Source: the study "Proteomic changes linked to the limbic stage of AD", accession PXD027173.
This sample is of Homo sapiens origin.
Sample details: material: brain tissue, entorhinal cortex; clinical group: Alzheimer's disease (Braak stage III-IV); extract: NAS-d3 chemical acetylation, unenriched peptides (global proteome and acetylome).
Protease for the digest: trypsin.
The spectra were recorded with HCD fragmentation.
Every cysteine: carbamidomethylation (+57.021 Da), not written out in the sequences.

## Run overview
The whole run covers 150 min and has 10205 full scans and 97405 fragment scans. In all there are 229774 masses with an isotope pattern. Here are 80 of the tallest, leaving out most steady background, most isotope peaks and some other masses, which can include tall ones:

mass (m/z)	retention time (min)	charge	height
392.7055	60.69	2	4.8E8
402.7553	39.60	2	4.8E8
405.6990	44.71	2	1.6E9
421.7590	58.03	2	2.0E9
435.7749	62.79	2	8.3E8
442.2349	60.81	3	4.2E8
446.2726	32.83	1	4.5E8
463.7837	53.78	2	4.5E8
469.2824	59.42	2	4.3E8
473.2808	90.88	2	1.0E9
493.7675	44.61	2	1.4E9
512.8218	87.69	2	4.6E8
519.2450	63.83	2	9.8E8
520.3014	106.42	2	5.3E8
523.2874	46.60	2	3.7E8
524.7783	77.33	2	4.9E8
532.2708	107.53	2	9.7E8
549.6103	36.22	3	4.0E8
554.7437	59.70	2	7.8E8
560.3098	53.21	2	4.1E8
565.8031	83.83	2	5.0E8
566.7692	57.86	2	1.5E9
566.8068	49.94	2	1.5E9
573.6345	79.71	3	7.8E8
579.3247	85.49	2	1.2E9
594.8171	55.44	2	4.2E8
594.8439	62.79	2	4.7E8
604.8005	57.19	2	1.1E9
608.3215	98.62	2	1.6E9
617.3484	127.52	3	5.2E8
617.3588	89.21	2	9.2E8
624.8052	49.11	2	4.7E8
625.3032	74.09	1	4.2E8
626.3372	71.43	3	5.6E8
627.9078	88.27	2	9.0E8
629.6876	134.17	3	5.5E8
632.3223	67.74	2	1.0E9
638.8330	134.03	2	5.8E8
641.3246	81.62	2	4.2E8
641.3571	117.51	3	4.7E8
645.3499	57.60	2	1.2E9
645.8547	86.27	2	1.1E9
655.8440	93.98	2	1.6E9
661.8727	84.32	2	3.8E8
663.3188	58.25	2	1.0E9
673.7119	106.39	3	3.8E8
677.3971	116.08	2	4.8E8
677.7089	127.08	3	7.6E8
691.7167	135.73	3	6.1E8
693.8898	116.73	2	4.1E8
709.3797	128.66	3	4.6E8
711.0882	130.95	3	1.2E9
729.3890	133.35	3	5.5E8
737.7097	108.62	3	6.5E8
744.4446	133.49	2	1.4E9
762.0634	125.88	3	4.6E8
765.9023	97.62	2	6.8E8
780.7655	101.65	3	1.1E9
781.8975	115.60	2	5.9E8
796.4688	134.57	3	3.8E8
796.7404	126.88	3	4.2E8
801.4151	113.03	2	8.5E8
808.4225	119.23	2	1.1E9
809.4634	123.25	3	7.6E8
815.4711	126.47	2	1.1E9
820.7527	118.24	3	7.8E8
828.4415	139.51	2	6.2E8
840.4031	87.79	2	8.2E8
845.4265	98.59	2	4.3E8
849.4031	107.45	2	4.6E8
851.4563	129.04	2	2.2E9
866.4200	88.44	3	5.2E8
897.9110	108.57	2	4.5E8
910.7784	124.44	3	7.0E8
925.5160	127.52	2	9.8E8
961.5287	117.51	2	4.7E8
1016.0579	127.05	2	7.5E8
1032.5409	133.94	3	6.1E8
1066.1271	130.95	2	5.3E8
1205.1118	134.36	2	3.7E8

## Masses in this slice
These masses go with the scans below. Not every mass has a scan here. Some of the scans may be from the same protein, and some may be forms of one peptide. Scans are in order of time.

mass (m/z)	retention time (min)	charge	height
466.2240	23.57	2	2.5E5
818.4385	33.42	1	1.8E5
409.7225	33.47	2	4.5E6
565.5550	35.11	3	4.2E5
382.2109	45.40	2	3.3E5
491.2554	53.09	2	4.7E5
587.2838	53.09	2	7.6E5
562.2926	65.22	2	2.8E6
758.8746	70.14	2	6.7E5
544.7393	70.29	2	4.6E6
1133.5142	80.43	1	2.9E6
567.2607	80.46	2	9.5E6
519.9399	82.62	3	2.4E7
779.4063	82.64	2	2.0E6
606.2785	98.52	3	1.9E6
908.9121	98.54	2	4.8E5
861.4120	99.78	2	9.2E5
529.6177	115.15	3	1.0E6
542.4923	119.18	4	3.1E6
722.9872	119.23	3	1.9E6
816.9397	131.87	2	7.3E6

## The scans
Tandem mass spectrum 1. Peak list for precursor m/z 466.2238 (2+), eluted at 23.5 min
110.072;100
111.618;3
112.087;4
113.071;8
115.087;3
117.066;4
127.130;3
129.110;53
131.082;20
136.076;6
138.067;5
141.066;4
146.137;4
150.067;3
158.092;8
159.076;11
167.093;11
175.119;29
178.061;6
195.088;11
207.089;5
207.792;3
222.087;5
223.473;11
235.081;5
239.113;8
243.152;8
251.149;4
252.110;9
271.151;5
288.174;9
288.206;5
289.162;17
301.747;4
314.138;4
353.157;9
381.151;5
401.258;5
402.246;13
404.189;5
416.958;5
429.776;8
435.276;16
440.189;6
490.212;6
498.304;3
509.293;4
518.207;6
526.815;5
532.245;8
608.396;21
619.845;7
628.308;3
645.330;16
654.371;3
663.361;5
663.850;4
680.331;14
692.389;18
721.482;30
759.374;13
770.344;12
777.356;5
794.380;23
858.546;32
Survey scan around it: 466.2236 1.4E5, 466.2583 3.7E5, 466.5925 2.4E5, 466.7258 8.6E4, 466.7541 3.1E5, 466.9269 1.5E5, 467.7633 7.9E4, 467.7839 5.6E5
First choice: HNYDNLR - confident
From: Glutaminase kidney isoform, mitochondrial (GLS, O94925) (or a close relative)
Assigned peaks: Imm-H (110.072) | y1 (175.119) | y6 (794.380) | y5 (680.331) | y3 (402.246) | b2 (252.110) | y1-NH3 (158.092) | Imm-Y (136.076) | y2 (288.206) | y6-NH3 (777.356) | b2-NH3 (235.081) | Imm-R-NH3 (112.087)

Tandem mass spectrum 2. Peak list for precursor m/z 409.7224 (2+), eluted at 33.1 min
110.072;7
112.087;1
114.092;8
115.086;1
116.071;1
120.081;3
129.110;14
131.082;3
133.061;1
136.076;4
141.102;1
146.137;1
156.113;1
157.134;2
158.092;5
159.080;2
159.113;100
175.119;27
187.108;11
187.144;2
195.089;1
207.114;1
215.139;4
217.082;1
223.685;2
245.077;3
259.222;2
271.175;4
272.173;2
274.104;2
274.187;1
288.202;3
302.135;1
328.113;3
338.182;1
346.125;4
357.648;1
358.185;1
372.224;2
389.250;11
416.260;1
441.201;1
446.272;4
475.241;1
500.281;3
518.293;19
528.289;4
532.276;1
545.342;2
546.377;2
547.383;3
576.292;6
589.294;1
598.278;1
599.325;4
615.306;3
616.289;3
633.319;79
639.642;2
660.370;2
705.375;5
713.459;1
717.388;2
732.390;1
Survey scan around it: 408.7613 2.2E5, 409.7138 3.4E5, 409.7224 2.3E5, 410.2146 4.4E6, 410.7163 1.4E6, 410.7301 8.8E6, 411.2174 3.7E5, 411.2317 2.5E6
First choice: TGDVSALR - fairly confident
From: Glutaminase kidney isoform, mitochondrial (GLS, O94925)
Assigned peaks: y1 (175.119) | y1-NH3 (158.092) | y2-NH3 (271.175) | y4 (446.272) | y2 (288.202) | a2 (131.082) | y6 (660.370) | y5 (545.342) | b3 (274.104) | y7 (717.388) | b2 (159.080) | Imm-R-NH3 (112.087)

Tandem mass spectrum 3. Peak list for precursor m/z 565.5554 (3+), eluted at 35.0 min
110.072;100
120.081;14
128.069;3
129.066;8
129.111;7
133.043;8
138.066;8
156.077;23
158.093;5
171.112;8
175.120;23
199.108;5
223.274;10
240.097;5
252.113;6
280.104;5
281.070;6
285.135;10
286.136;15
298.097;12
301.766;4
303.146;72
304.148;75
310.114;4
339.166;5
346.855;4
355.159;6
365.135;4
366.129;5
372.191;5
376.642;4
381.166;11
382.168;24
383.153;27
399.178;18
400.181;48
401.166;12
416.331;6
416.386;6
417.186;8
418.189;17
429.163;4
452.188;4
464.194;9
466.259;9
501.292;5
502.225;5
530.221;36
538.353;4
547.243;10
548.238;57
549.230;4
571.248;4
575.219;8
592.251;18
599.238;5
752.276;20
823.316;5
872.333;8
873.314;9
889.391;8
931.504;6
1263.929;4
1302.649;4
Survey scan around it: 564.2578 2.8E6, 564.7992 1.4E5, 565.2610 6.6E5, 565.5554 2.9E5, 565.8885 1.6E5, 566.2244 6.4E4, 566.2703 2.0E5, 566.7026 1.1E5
First choice: CHPGFEGSACQCER - fairly confident
From: Integrin beta-2 (ITGB2, P05107)
Assigned peaks: Imm-H (110.072) | y1 (175.120) | y5 (752.276) | y4 (592.251) | Imm-F (120.081) | b2 (298.097) | y3 (464.194) | a1 (133.043) | y4-NH3 (575.219) | b8 (872.333) | b5 (599.238) | y1-NH3 (158.093) | y6 (823.316) | y5 2+ (376.642)

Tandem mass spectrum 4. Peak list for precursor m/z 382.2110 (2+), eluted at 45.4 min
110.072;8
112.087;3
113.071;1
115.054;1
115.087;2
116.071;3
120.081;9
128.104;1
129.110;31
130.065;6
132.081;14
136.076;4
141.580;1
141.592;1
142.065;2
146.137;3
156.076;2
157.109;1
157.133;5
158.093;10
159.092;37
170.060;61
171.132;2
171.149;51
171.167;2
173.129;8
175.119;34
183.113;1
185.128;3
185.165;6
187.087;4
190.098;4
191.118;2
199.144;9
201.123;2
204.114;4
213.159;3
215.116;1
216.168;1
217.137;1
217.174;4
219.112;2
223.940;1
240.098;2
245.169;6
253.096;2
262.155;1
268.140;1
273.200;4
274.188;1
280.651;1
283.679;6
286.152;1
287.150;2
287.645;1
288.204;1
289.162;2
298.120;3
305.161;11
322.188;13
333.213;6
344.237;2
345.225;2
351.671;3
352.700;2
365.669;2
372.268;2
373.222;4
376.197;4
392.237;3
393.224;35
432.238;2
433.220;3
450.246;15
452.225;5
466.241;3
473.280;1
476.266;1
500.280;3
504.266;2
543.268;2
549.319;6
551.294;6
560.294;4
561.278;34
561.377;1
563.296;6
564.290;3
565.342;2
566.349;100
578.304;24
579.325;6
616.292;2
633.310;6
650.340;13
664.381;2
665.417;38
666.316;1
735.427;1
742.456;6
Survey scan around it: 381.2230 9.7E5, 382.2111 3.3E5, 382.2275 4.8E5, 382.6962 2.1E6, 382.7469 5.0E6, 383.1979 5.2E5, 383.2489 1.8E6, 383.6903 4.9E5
First choice: ISSMLGR - leaning
From: D-beta-hydroxybutyrate dehydrogenase, mitochondrial (BDH1, Q02338), if the peptide is right
Assigned peaks: y1 (175.119) | y1-NH3 (158.093) | a2 (173.129) | y5 (563.296) | y6-NH3 (633.310) | Imm-R-NH3 (112.087) | b2 (201.123) | y3 (345.225) | y1-H2O (157.109) | y2-NH3 (215.116) | y4 (476.266) | b2-H2O (183.113)

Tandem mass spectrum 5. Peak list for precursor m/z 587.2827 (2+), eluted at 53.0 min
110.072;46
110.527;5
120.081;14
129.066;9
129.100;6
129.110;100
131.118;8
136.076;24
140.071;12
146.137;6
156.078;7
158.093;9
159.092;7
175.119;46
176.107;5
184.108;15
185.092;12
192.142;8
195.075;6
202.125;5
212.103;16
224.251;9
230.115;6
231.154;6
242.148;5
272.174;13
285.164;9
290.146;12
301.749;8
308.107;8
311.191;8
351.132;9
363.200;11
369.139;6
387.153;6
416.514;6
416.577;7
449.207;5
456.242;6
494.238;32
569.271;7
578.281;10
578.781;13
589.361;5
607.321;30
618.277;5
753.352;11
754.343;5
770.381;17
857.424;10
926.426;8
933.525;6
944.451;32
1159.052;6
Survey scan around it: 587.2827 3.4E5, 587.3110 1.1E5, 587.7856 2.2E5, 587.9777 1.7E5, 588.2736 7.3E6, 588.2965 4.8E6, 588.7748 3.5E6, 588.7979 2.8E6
First choice: QTSSYLMSTR - confident
From: Neurofilament light polypeptide (NEFL, P07196)
Assigned peaks: y1 (175.119) | y8 (944.451) | y4 (494.238) | y5 (607.321) | Imm-Y (136.076) | y6 (770.381) | b2-H2O (212.103) | parent-H2O 2+ iso1 (578.781) | y3 (363.200) | y6-NH3 (753.352) | y7 (857.424) | parent-H2O 2+ (578.281) | y1-NH3 (158.093) | y8-H2O (926.426) | b4-NH3 (387.153) | b2 (230.115)

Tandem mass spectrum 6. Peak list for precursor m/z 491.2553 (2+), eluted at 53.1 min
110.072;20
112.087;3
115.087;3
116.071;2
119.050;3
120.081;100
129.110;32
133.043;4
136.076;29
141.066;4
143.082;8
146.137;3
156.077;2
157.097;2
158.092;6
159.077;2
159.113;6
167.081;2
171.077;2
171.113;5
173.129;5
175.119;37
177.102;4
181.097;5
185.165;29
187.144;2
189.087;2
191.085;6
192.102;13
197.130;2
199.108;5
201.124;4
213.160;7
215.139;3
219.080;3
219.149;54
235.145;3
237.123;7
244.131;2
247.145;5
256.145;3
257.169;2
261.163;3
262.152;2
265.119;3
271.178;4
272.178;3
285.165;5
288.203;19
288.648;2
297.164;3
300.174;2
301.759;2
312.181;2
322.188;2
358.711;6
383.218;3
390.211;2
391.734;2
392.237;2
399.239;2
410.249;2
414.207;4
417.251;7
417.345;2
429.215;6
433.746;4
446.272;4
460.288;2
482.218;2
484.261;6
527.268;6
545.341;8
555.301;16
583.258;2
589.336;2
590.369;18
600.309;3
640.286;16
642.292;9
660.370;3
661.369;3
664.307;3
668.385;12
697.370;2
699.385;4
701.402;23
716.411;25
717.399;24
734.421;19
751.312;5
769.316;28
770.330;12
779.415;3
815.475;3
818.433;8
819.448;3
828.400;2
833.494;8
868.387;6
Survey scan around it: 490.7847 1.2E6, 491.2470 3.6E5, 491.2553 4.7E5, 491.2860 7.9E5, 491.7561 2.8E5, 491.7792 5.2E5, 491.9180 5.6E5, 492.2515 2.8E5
Against scan 2, this peptide measures about 163.07 Da heavier. Recurring here: scan 2's y1, y2, y4, y5 and y6.
First choice: YTGDVSALR - fairly confident
From: Glutaminase kidney isoform, mitochondrial (GLS, O94925)
Assigned peaks: y1 (175.119) | Imm-Y (136.076) | y2 (288.203) | y5 (545.341) | y8 (818.433) | a2 (237.123) | y1-NH3 (158.092) | y4 (446.272) | y7-H2O (699.385) | y2-NH3 (271.178) | b2 (265.119) | Imm-R-NH3 (112.087) | y6 (660.370)

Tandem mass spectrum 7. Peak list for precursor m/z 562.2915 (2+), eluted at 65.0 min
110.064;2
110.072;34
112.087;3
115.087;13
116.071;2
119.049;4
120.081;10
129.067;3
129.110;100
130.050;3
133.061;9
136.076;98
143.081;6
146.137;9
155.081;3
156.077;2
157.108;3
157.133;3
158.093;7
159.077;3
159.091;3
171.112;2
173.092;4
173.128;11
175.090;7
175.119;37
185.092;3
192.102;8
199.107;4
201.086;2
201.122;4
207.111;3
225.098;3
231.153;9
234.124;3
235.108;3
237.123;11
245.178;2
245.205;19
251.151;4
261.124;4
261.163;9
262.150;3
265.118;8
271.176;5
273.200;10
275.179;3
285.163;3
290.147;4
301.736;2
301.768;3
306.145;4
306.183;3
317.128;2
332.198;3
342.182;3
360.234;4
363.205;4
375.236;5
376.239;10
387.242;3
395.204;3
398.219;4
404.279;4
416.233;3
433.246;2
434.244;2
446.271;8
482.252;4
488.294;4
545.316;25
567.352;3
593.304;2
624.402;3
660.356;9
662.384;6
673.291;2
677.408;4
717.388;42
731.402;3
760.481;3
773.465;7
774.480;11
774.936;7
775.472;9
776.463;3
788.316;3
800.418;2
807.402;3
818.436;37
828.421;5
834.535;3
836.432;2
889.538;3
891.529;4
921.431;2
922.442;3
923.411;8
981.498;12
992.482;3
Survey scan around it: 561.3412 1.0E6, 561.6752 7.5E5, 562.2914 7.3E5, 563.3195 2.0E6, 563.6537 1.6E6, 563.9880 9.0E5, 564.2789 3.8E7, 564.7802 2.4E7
Relative to scan 6, the neutral mass is about 142.07 Da heavier. The peaks in common include scan 6's y1, y4 and y8.
First choice: AAYTGDVSALR - confident
From: Glutaminase kidney isoform, mitochondrial (GLS, O94925)
Assigned peaks: Imm-Y (136.076) | y7 (717.388) | y8 (818.436) | y1 (175.119) | a2 (115.087) | y9 (981.498) | y4 (446.271) | y1-NH3 (158.093) | b2 (143.081) | y2-NH3 (271.176) | b3 (306.145) | y9-H2O 2+ (482.252) | y1-H2O (157.108) | Imm-R-NH3 (112.087) | y8-H2O (800.418)

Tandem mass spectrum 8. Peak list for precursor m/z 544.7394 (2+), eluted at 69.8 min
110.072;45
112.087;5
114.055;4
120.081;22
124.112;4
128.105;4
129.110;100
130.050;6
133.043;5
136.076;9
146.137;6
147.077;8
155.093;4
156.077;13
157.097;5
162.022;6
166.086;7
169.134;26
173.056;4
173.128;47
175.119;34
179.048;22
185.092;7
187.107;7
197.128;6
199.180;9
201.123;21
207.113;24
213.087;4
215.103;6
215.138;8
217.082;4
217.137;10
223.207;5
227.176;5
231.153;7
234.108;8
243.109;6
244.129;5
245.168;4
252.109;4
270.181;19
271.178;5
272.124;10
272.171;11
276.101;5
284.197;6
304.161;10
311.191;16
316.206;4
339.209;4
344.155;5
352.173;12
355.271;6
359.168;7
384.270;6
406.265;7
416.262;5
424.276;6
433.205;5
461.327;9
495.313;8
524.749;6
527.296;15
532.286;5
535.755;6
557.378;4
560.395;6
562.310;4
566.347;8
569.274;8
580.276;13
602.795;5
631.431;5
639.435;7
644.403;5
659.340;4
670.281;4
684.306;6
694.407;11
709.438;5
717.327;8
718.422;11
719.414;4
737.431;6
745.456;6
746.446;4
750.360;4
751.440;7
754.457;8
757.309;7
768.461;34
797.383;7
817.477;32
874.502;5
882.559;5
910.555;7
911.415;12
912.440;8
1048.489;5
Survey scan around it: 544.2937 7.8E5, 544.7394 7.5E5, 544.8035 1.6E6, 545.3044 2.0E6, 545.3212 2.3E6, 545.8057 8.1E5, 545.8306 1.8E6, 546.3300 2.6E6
First choice: SFPSYYTSH - tentative
From: Neurofilament light polypeptide (NEFL, P07196), if the peptide is right
Assigned peaks: Imm-H (110.072) | a2 (207.113) | Imm-F (120.081) | y1 (156.077) | a3 (304.161) | Imm-Y (136.076) | y6 (757.309) | y2 (243.109) | y3 (344.155) | y5 (670.281)

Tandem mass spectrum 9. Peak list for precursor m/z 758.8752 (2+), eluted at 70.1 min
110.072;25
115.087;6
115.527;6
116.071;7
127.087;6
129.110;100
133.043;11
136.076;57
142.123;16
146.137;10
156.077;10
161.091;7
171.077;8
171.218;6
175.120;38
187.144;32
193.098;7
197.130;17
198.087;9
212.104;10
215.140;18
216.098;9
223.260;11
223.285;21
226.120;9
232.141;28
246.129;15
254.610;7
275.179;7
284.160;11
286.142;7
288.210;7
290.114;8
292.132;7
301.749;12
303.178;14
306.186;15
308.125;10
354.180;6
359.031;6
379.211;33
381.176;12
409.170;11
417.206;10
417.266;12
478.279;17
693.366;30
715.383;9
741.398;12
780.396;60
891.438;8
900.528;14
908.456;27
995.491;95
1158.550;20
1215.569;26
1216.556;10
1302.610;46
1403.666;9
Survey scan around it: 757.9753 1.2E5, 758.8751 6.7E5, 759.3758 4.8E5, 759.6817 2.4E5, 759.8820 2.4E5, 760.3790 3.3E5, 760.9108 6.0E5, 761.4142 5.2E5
First choice: ITSGYSQSSQVFGR - confident
From: Neurofilament light polypeptide (NEFL, P07196)
Assigned peaks: y9 (995.491) | y7 (780.396) | Imm-Y (136.076) | y12 (1302.610) | y1 (175.120) | y3 (379.211) | a2 (187.144) | y6 (693.366) | y2 (232.141) | y8 (908.456) | y11 (1215.569) | y10 (1158.550) | b2 (215.140) | b2-H2O (197.130) | y4 (478.279) | b3-H2O (284.160) | internal-TSGY (409.170) | internal-SGY (308.125) | internal-SQ-H2O (198.087) | y13 (1403.666) | internal-SQ (216.098) | internal-SGY-H2O (290.114) | y8-NH3 (891.438)

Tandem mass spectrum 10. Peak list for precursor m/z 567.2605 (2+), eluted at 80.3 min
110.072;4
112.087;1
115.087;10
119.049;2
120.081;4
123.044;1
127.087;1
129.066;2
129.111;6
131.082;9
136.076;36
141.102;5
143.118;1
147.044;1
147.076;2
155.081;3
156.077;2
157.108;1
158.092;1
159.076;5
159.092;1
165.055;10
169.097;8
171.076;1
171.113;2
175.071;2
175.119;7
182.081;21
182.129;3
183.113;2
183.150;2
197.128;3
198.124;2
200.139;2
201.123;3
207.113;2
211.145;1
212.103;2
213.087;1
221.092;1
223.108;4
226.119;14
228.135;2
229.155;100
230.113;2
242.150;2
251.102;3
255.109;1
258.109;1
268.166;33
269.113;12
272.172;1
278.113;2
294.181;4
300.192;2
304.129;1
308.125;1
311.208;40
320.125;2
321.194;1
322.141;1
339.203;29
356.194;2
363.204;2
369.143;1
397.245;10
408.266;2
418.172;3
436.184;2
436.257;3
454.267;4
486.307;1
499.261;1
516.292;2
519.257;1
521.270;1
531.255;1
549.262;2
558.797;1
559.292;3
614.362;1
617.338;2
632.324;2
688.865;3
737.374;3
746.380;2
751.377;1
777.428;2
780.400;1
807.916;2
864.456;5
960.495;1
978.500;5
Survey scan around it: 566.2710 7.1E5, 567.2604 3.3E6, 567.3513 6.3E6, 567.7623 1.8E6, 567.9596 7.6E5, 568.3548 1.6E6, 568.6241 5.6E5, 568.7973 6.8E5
First choice: SAYGGLQTSSY - fairly confident
From: Neurofilament light polypeptide (NEFL, P07196)
Assigned peaks: Imm-Y (136.076) | y1 (182.081) | y2 (269.113) | a2 (131.082) | b2 (159.076) | y2-H2O (251.102) | b5-H2O (418.172) | b5 (436.184) | b6 (549.262) | a6 (521.270) | b6-H2O (531.255) | b3 (322.141) | b3-H2O (304.129)

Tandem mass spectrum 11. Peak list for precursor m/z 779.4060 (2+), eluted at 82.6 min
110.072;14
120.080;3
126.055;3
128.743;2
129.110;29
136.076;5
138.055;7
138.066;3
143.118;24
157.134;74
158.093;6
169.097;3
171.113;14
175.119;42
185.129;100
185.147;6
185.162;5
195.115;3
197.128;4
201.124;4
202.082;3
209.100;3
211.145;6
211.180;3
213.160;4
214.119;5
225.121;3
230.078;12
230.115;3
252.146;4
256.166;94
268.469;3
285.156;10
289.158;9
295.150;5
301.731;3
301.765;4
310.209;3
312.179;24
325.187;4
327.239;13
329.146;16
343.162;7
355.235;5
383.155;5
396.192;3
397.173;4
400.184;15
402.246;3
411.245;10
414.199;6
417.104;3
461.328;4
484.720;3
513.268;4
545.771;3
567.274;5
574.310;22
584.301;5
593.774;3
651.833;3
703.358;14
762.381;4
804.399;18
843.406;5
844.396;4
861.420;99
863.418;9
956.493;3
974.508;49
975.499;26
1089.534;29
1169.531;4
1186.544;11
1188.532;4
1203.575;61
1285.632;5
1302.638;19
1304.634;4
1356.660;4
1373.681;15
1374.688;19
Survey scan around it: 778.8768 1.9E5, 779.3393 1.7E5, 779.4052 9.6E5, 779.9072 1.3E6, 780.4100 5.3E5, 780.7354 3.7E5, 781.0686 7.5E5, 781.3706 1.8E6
First choice: AIAVNDLGTEYVHR - confident
From: Glutaminase kidney isoform, mitochondrial (GLS, O94925)
Assigned peaks: b2 (185.129) | y7 (861.420) | b3 (256.166) | a2 (157.134) | y10 (1203.575) | y8 (974.508) | y1 (175.119) | y9 (1089.534) | y2 (312.179) | internal-AV-CO (143.118) | y4 (574.310) | y12 iso1 (1374.688) | y11 (1302.638) | y6 (804.399) | internal-VND (329.146) | internal-AVND (400.184) | y12 (1373.681) | y5 (703.358) | Imm-H (110.072) | internal-AV (171.113) | a4 (327.239) | internal-ND (230.078) | y10-NH3 (1186.544) | y3 (411.245) | internal-AVN (285.156) | internal-NDL (343.162) | y1-NH3 (158.093) | y7-H2O (843.406) | y11-NH3 (1285.632) | y2-NH3 (295.150) | b6 (584.301) | Imm-Y (136.076) | b4 (355.235) | b6-NH3 (567.274) | internal-VN (214.119) | y7-NH3 (844.396) | y12-NH3 (1356.660) | y8-H2O (956.493) | y11 2+ (651.833) | y10-NH3 2+ (593.774) | internal-ND-CO (202.082)

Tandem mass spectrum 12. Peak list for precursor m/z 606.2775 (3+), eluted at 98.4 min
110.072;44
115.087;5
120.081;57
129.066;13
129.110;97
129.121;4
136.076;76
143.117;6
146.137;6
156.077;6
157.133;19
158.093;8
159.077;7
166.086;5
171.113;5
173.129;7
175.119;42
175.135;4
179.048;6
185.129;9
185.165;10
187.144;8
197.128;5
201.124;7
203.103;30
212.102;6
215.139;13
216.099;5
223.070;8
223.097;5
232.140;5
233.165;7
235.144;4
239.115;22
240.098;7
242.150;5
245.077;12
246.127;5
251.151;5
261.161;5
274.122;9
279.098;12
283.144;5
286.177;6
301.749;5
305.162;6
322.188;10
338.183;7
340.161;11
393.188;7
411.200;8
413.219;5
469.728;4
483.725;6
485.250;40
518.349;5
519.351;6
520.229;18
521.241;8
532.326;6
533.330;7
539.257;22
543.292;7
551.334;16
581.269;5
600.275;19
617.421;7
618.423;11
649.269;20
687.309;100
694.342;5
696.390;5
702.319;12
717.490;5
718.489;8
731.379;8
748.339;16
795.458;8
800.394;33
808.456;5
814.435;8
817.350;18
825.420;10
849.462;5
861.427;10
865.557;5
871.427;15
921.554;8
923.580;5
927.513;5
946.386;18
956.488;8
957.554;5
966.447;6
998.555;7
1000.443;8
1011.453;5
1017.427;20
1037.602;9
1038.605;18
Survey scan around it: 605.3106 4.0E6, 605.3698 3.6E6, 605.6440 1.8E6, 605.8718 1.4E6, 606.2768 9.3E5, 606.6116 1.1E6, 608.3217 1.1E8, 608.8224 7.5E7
First choice: THTAQYDEAISDYFR - confident
From: Bifunctional purine biosynthesis protein ATIC (ATIC, P31939)
Assigned peaks: y5 (687.309) | Imm-Y (136.076) | Imm-F (120.081) | Imm-H (110.072) | y1 (175.119) | y3 (485.250) | y6 (800.394) | b2 (239.115) | b5 (539.257) | b9 (1017.427) | y4 (600.275) | internal-AI-CO (157.133) | b7 (817.350) | b8 (946.386) | y7 (871.427) | internal-DE (245.077) | internal-YD (279.098) | b6 (702.319) | b3 (340.161) | y2 (322.188) | internal-AI (185.129) | b4 (411.200) | y1-NH3 (158.093) | b5-H2O (521.241) | b4-H2O (393.188) | internal-IS-CO (173.129) | internal-IS (201.124) | y2-NH3 (305.162)

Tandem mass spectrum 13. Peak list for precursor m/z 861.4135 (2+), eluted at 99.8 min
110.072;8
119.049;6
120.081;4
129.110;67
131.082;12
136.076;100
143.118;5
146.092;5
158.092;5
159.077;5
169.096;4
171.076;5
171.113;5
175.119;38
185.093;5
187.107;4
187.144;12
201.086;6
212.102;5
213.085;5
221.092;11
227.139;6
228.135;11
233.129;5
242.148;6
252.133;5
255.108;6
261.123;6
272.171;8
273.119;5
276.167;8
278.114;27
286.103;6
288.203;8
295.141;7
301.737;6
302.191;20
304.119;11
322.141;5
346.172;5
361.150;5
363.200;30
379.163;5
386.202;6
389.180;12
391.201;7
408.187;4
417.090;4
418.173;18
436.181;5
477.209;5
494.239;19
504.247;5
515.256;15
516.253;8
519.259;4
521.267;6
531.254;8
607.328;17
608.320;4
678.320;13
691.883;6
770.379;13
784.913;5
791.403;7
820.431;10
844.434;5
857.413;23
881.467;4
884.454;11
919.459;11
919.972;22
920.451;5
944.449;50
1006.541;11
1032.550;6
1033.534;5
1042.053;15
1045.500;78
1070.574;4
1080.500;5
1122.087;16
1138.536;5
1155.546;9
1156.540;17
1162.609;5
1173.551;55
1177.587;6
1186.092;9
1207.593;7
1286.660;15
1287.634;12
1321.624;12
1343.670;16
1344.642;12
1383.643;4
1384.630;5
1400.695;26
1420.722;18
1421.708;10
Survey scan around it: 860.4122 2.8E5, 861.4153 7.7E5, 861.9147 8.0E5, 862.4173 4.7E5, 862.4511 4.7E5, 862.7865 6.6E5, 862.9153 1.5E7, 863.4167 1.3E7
Against scan 5, the neutral mass is about 548.26 Da heavier. Recurring here: scan 5's y1, y3, y4, y5, y6, y7 and y8.
First choice: SAYGGLQTSSYLMSTR - confident
From: Neurofilament light polypeptide (NEFL, P07196)
Assigned peaks: Imm-Y (136.076) | y9 (1045.500) | y10 (1173.551) | y8 (944.449) | y1 (175.119) | y3 (363.200) | internal-YGG (278.114) | y13 (1400.695) | y7 (857.413) | y4 (494.239) | b5-H2O (418.173) | y5 (607.328) | y10-NH3 (1156.540) | y12 (1343.670) | y11 (1286.660) | y6 (770.379) | a2 (131.082) | internal-YG (221.092) | internal-GGL (228.135) | y10-H2O (1155.546) | b6-H2O (531.254) | y2 (276.167) | internal-YGGL (391.201) | internal-LQ (242.148) | internal-GL (171.113) | b2 (159.077) | internal-GL-CO (143.118) | b5 (436.181) | b4-H2O (361.150) | b4 (379.163) | y1-NH3 (158.092) | b3 (322.141) | y4-NH3 (477.209) | y3-NH3 (346.172) | a5 (408.187) | y13-NH3 (1383.643)

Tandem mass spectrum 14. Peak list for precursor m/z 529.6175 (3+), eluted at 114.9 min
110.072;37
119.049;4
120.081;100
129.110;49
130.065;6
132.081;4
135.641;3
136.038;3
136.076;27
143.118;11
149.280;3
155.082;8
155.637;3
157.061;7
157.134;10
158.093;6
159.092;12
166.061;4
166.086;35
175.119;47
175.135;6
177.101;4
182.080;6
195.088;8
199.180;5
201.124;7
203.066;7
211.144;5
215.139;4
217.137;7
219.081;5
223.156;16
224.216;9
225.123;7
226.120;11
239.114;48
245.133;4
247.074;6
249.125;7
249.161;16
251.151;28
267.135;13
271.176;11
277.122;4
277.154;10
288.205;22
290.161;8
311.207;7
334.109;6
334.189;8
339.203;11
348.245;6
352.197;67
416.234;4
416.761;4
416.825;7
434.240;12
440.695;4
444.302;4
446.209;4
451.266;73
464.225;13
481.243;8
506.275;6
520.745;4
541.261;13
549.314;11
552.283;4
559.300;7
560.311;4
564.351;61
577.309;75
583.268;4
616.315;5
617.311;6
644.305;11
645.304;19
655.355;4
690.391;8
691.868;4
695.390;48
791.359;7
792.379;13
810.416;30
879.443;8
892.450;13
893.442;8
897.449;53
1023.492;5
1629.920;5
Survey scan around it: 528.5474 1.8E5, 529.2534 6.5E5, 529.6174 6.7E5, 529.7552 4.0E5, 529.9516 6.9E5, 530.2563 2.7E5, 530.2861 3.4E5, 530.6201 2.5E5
First choice: THLPGAISDMIYIR - confident
From: D-beta-hydroxybutyrate dehydrogenase, mitochondrial (BDH1, Q02338)
Assigned peaks: b6 (577.309) | y3 (451.266) | b3 (352.197) | y4 (564.351) | y7 (897.449) | y5 (695.390) | b2 (239.114) | y1 (175.119) | Imm-H (110.072) | y6 (810.416) | internal-HL (251.151) | Imm-Y (136.076) | y2 (288.205) | internal-HL-CO (223.156) | internal-IY-CO (249.161) | internal-PGAISD (541.261) | b9 (892.450) | y3-NH3 (434.240) | y2-NH3 (271.176) | a6 (549.314) | internal-PGA (226.120) | internal-LPGA (339.203) | internal-IY (277.154) | y7-H2O (879.443) | b7 (690.391) | internal-PG (155.082) | b3-H2O (334.189) | internal-MI-CO (217.137) | internal-SD (203.066) | internal-IS (201.124) | b6-H2O (559.300) | b5 (506.275) | internal-SDM (334.109) | y1-NH3 (158.093) | internal-DM (247.074) | internal-DM-CO (219.081) | b10 (1023.492) | internal-LP (211.144) | internal-MI (245.133)

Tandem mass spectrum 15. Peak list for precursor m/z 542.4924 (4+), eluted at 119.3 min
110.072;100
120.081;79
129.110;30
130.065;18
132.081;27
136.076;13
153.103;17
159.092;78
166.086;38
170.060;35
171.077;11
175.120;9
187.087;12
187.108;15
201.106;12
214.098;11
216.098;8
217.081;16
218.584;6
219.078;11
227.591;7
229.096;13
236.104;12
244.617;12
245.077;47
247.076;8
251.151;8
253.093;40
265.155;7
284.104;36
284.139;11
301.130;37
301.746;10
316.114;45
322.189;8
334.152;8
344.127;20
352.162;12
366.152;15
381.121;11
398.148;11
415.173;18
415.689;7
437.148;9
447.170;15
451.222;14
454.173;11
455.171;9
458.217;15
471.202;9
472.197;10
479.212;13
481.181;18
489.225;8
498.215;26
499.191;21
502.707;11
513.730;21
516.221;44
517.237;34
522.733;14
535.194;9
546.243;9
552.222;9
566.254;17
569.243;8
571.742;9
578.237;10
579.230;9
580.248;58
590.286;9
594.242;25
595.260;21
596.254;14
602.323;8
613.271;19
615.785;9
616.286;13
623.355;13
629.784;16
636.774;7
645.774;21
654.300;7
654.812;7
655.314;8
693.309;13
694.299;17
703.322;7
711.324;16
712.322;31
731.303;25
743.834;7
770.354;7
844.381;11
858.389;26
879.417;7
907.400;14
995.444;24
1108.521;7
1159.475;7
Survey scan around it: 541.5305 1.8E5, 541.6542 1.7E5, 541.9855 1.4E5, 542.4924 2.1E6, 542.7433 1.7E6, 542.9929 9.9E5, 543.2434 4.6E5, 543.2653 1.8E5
First choice: WNNTPMDEALHFGHHDVF - confident
From: Glutaminase kidney isoform, mitochondrial (GLS, O94925)
Assigned peaks: Imm-H (110.072) | Imm-F (120.081) | Imm-W (159.092) | internal-DE (245.077) | internal-DEA (316.114) | b4 (516.221) | internal-HD (253.093) | y1 (166.086) | b2 (301.130) | b2-NH3 (284.104) | y4 (517.237) | y12 2+ (712.322) | y7 (858.389) | b4-H2O (498.215) | y8 (995.444) | b4-NH3 (499.191) | b5-H2O (595.260) | internal-PMD (344.127) | b5 (613.271) | b3 (415.173) | y6 (711.324) | internal-DE-CO (217.081) | b5-NH3 (596.254) | y6-H2O (693.309) | internal-HFGH (479.212) | internal-HDV (352.162) | internal-MD-CO (219.078) | b3-NH3 (398.148) | y10 2+ (590.286) | y11 2+ iso1 (655.314) | internal-NT (216.098) | internal-LH (251.151) | internal-MD (247.076) | y8-H2O 2+ (489.225) | internal-ALH (322.189) | y12-H2O 2+ (703.322) | y9 (1108.521) | y2 (265.155) | y5 (654.300) | y11 2+ (654.812)

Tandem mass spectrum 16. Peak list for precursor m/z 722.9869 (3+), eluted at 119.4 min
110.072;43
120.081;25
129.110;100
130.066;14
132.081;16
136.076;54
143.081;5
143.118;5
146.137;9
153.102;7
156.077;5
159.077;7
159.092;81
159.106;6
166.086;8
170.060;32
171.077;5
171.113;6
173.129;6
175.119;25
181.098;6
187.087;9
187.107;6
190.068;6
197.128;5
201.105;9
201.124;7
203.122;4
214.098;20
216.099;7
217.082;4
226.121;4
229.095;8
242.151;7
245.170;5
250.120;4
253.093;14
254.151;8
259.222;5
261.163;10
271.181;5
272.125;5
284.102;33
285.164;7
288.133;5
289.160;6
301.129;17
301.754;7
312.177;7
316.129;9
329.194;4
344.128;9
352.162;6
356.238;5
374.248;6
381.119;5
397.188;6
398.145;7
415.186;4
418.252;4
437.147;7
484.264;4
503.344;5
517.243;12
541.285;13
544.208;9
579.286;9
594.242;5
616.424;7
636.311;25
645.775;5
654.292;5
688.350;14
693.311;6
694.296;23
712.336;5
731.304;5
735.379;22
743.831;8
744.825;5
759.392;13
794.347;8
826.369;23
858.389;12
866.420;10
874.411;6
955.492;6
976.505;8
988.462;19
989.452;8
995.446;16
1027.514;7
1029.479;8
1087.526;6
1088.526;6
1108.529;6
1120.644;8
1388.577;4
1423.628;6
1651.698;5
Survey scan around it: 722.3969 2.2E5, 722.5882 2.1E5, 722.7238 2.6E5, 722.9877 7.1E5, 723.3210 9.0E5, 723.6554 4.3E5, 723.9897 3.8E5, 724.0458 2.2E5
Same neutral mass as scan 15, at another charge and at about the same time. Shared peaks include scan 15's b2, y1, y4, y5, y7, y8 and y9.
First choice: WNNTPMDEALHFGHHDVF - confident
From: Glutaminase kidney isoform, mitochondrial (GLS, O94925)
Assigned peaks: Imm-W (159.092) | Imm-H (110.072) | b2-NH3 (284.102) | Imm-F (120.081) | y14 2+ (826.369) | b2 (301.129) | y8 (995.446) | y7 (858.389) | y4 (517.243) | internal-PMD (344.128) | internal-PMDEA (544.208) | y1 (166.086) | b3-NH3 (398.145) | y12 (1423.628) | y9 (1108.529) | internal-HDV (352.162) | y6-H2O (693.311) | y5 (654.292) | y4-H2O 2+ (250.120)

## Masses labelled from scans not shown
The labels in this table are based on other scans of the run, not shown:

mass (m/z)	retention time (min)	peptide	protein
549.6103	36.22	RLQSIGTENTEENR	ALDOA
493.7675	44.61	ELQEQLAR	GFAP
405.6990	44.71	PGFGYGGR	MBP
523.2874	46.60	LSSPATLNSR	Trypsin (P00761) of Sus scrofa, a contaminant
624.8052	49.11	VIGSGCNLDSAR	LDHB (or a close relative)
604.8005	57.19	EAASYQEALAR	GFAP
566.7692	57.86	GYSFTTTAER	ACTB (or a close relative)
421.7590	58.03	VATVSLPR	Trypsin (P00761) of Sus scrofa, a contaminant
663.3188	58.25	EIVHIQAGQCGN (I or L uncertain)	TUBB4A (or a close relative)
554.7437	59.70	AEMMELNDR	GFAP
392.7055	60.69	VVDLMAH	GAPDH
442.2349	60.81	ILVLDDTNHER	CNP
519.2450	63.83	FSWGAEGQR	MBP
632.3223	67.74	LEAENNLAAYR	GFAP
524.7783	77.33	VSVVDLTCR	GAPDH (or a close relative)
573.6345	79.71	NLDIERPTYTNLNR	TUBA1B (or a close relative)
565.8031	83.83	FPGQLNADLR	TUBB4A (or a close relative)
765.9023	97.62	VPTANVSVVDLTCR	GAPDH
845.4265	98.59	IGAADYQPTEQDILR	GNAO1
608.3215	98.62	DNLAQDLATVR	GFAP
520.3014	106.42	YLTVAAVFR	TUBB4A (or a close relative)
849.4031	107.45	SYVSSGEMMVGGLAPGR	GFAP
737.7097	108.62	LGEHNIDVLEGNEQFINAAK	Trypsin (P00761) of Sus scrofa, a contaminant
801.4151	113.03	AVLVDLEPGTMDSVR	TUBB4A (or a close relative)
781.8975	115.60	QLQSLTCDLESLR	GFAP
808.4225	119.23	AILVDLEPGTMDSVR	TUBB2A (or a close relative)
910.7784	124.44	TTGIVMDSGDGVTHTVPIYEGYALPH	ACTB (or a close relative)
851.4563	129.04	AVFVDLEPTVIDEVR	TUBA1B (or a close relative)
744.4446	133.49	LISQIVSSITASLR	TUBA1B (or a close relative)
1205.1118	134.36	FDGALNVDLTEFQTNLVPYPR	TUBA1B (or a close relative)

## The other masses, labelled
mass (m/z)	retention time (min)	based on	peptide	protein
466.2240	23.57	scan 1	HNYDNLR	GLS (or a close relative)
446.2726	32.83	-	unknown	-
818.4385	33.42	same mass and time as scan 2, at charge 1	TGDVSALR	GLS
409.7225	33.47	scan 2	TGDVSALR	GLS
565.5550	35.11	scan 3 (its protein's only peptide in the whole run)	CHPGFEGSACQCER	ITGB2 (rests on one peptide)
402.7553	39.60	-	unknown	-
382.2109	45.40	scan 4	ISSMLGR (uncertain)	BDH1, if the peptide is right
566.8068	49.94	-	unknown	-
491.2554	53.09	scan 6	YTGDVSALR	GLS
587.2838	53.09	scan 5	QTSSYLMSTR	NEFL
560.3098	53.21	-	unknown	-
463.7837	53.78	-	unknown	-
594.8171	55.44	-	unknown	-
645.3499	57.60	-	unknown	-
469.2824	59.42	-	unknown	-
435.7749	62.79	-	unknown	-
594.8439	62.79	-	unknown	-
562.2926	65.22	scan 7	AAYTGDVSALR	GLS
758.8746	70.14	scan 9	ITSGYSQSSQVFGR	NEFL
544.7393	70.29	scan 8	SFPSYYTSH (uncertain)	NEFL, if the peptide is right
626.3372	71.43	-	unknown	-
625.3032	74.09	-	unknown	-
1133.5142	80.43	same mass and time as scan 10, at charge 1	SAYGGLQTSSY	NEFL
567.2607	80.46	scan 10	SAYGGLQTSSY	NEFL
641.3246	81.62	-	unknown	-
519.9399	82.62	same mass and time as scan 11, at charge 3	AIAVNDLGTEYVHR	GLS
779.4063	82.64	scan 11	AIAVNDLGTEYVHR	GLS
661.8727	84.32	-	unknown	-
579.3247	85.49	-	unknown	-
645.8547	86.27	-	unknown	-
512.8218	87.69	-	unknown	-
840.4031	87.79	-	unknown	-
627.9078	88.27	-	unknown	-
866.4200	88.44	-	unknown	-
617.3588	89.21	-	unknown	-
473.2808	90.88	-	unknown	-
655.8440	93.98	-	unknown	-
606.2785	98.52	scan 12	THTAQYDEAISDYFR	ATIC
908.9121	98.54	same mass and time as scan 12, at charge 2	THTAQYDEAISDYFR	ATIC
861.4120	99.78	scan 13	SAYGGLQTSSYLMSTR	NEFL
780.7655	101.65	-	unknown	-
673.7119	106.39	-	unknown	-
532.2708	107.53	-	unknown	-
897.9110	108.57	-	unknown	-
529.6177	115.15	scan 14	THLPGAISDMIYIR	BDH1
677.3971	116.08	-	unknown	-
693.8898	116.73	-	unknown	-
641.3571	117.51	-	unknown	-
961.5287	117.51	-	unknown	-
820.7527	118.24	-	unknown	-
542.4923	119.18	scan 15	WNNTPMDEALHFGHHDVF	GLS
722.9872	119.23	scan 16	WNNTPMDEALHFGHHDVF	GLS
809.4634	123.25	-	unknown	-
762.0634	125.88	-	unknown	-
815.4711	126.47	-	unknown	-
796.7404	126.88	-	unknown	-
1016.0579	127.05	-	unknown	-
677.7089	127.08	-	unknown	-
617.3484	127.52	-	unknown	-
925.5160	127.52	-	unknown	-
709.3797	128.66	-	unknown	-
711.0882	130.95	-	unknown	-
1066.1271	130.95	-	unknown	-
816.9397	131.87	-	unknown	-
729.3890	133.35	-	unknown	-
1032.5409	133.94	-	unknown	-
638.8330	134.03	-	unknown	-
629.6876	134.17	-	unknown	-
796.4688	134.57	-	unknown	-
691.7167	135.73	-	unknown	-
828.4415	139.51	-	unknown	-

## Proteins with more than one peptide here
- Scans 1, 2, 6, 7, 11, 15 and 16: 6 peptides of Glutaminase kidney isoform, mitochondrial (GLS, O94925). These scans cover residues 294-307, 528-534, 560-570 and 619-636 of its 669 residues. 1 of the peptides could also come from a close relative.
- Scans 5, 9, 10 and 13: 4 peptides of Neurofilament light polypeptide (NEFL, P07196). These scans cover residues 408-437 of its 543 residues. Scan 8 may belong here too.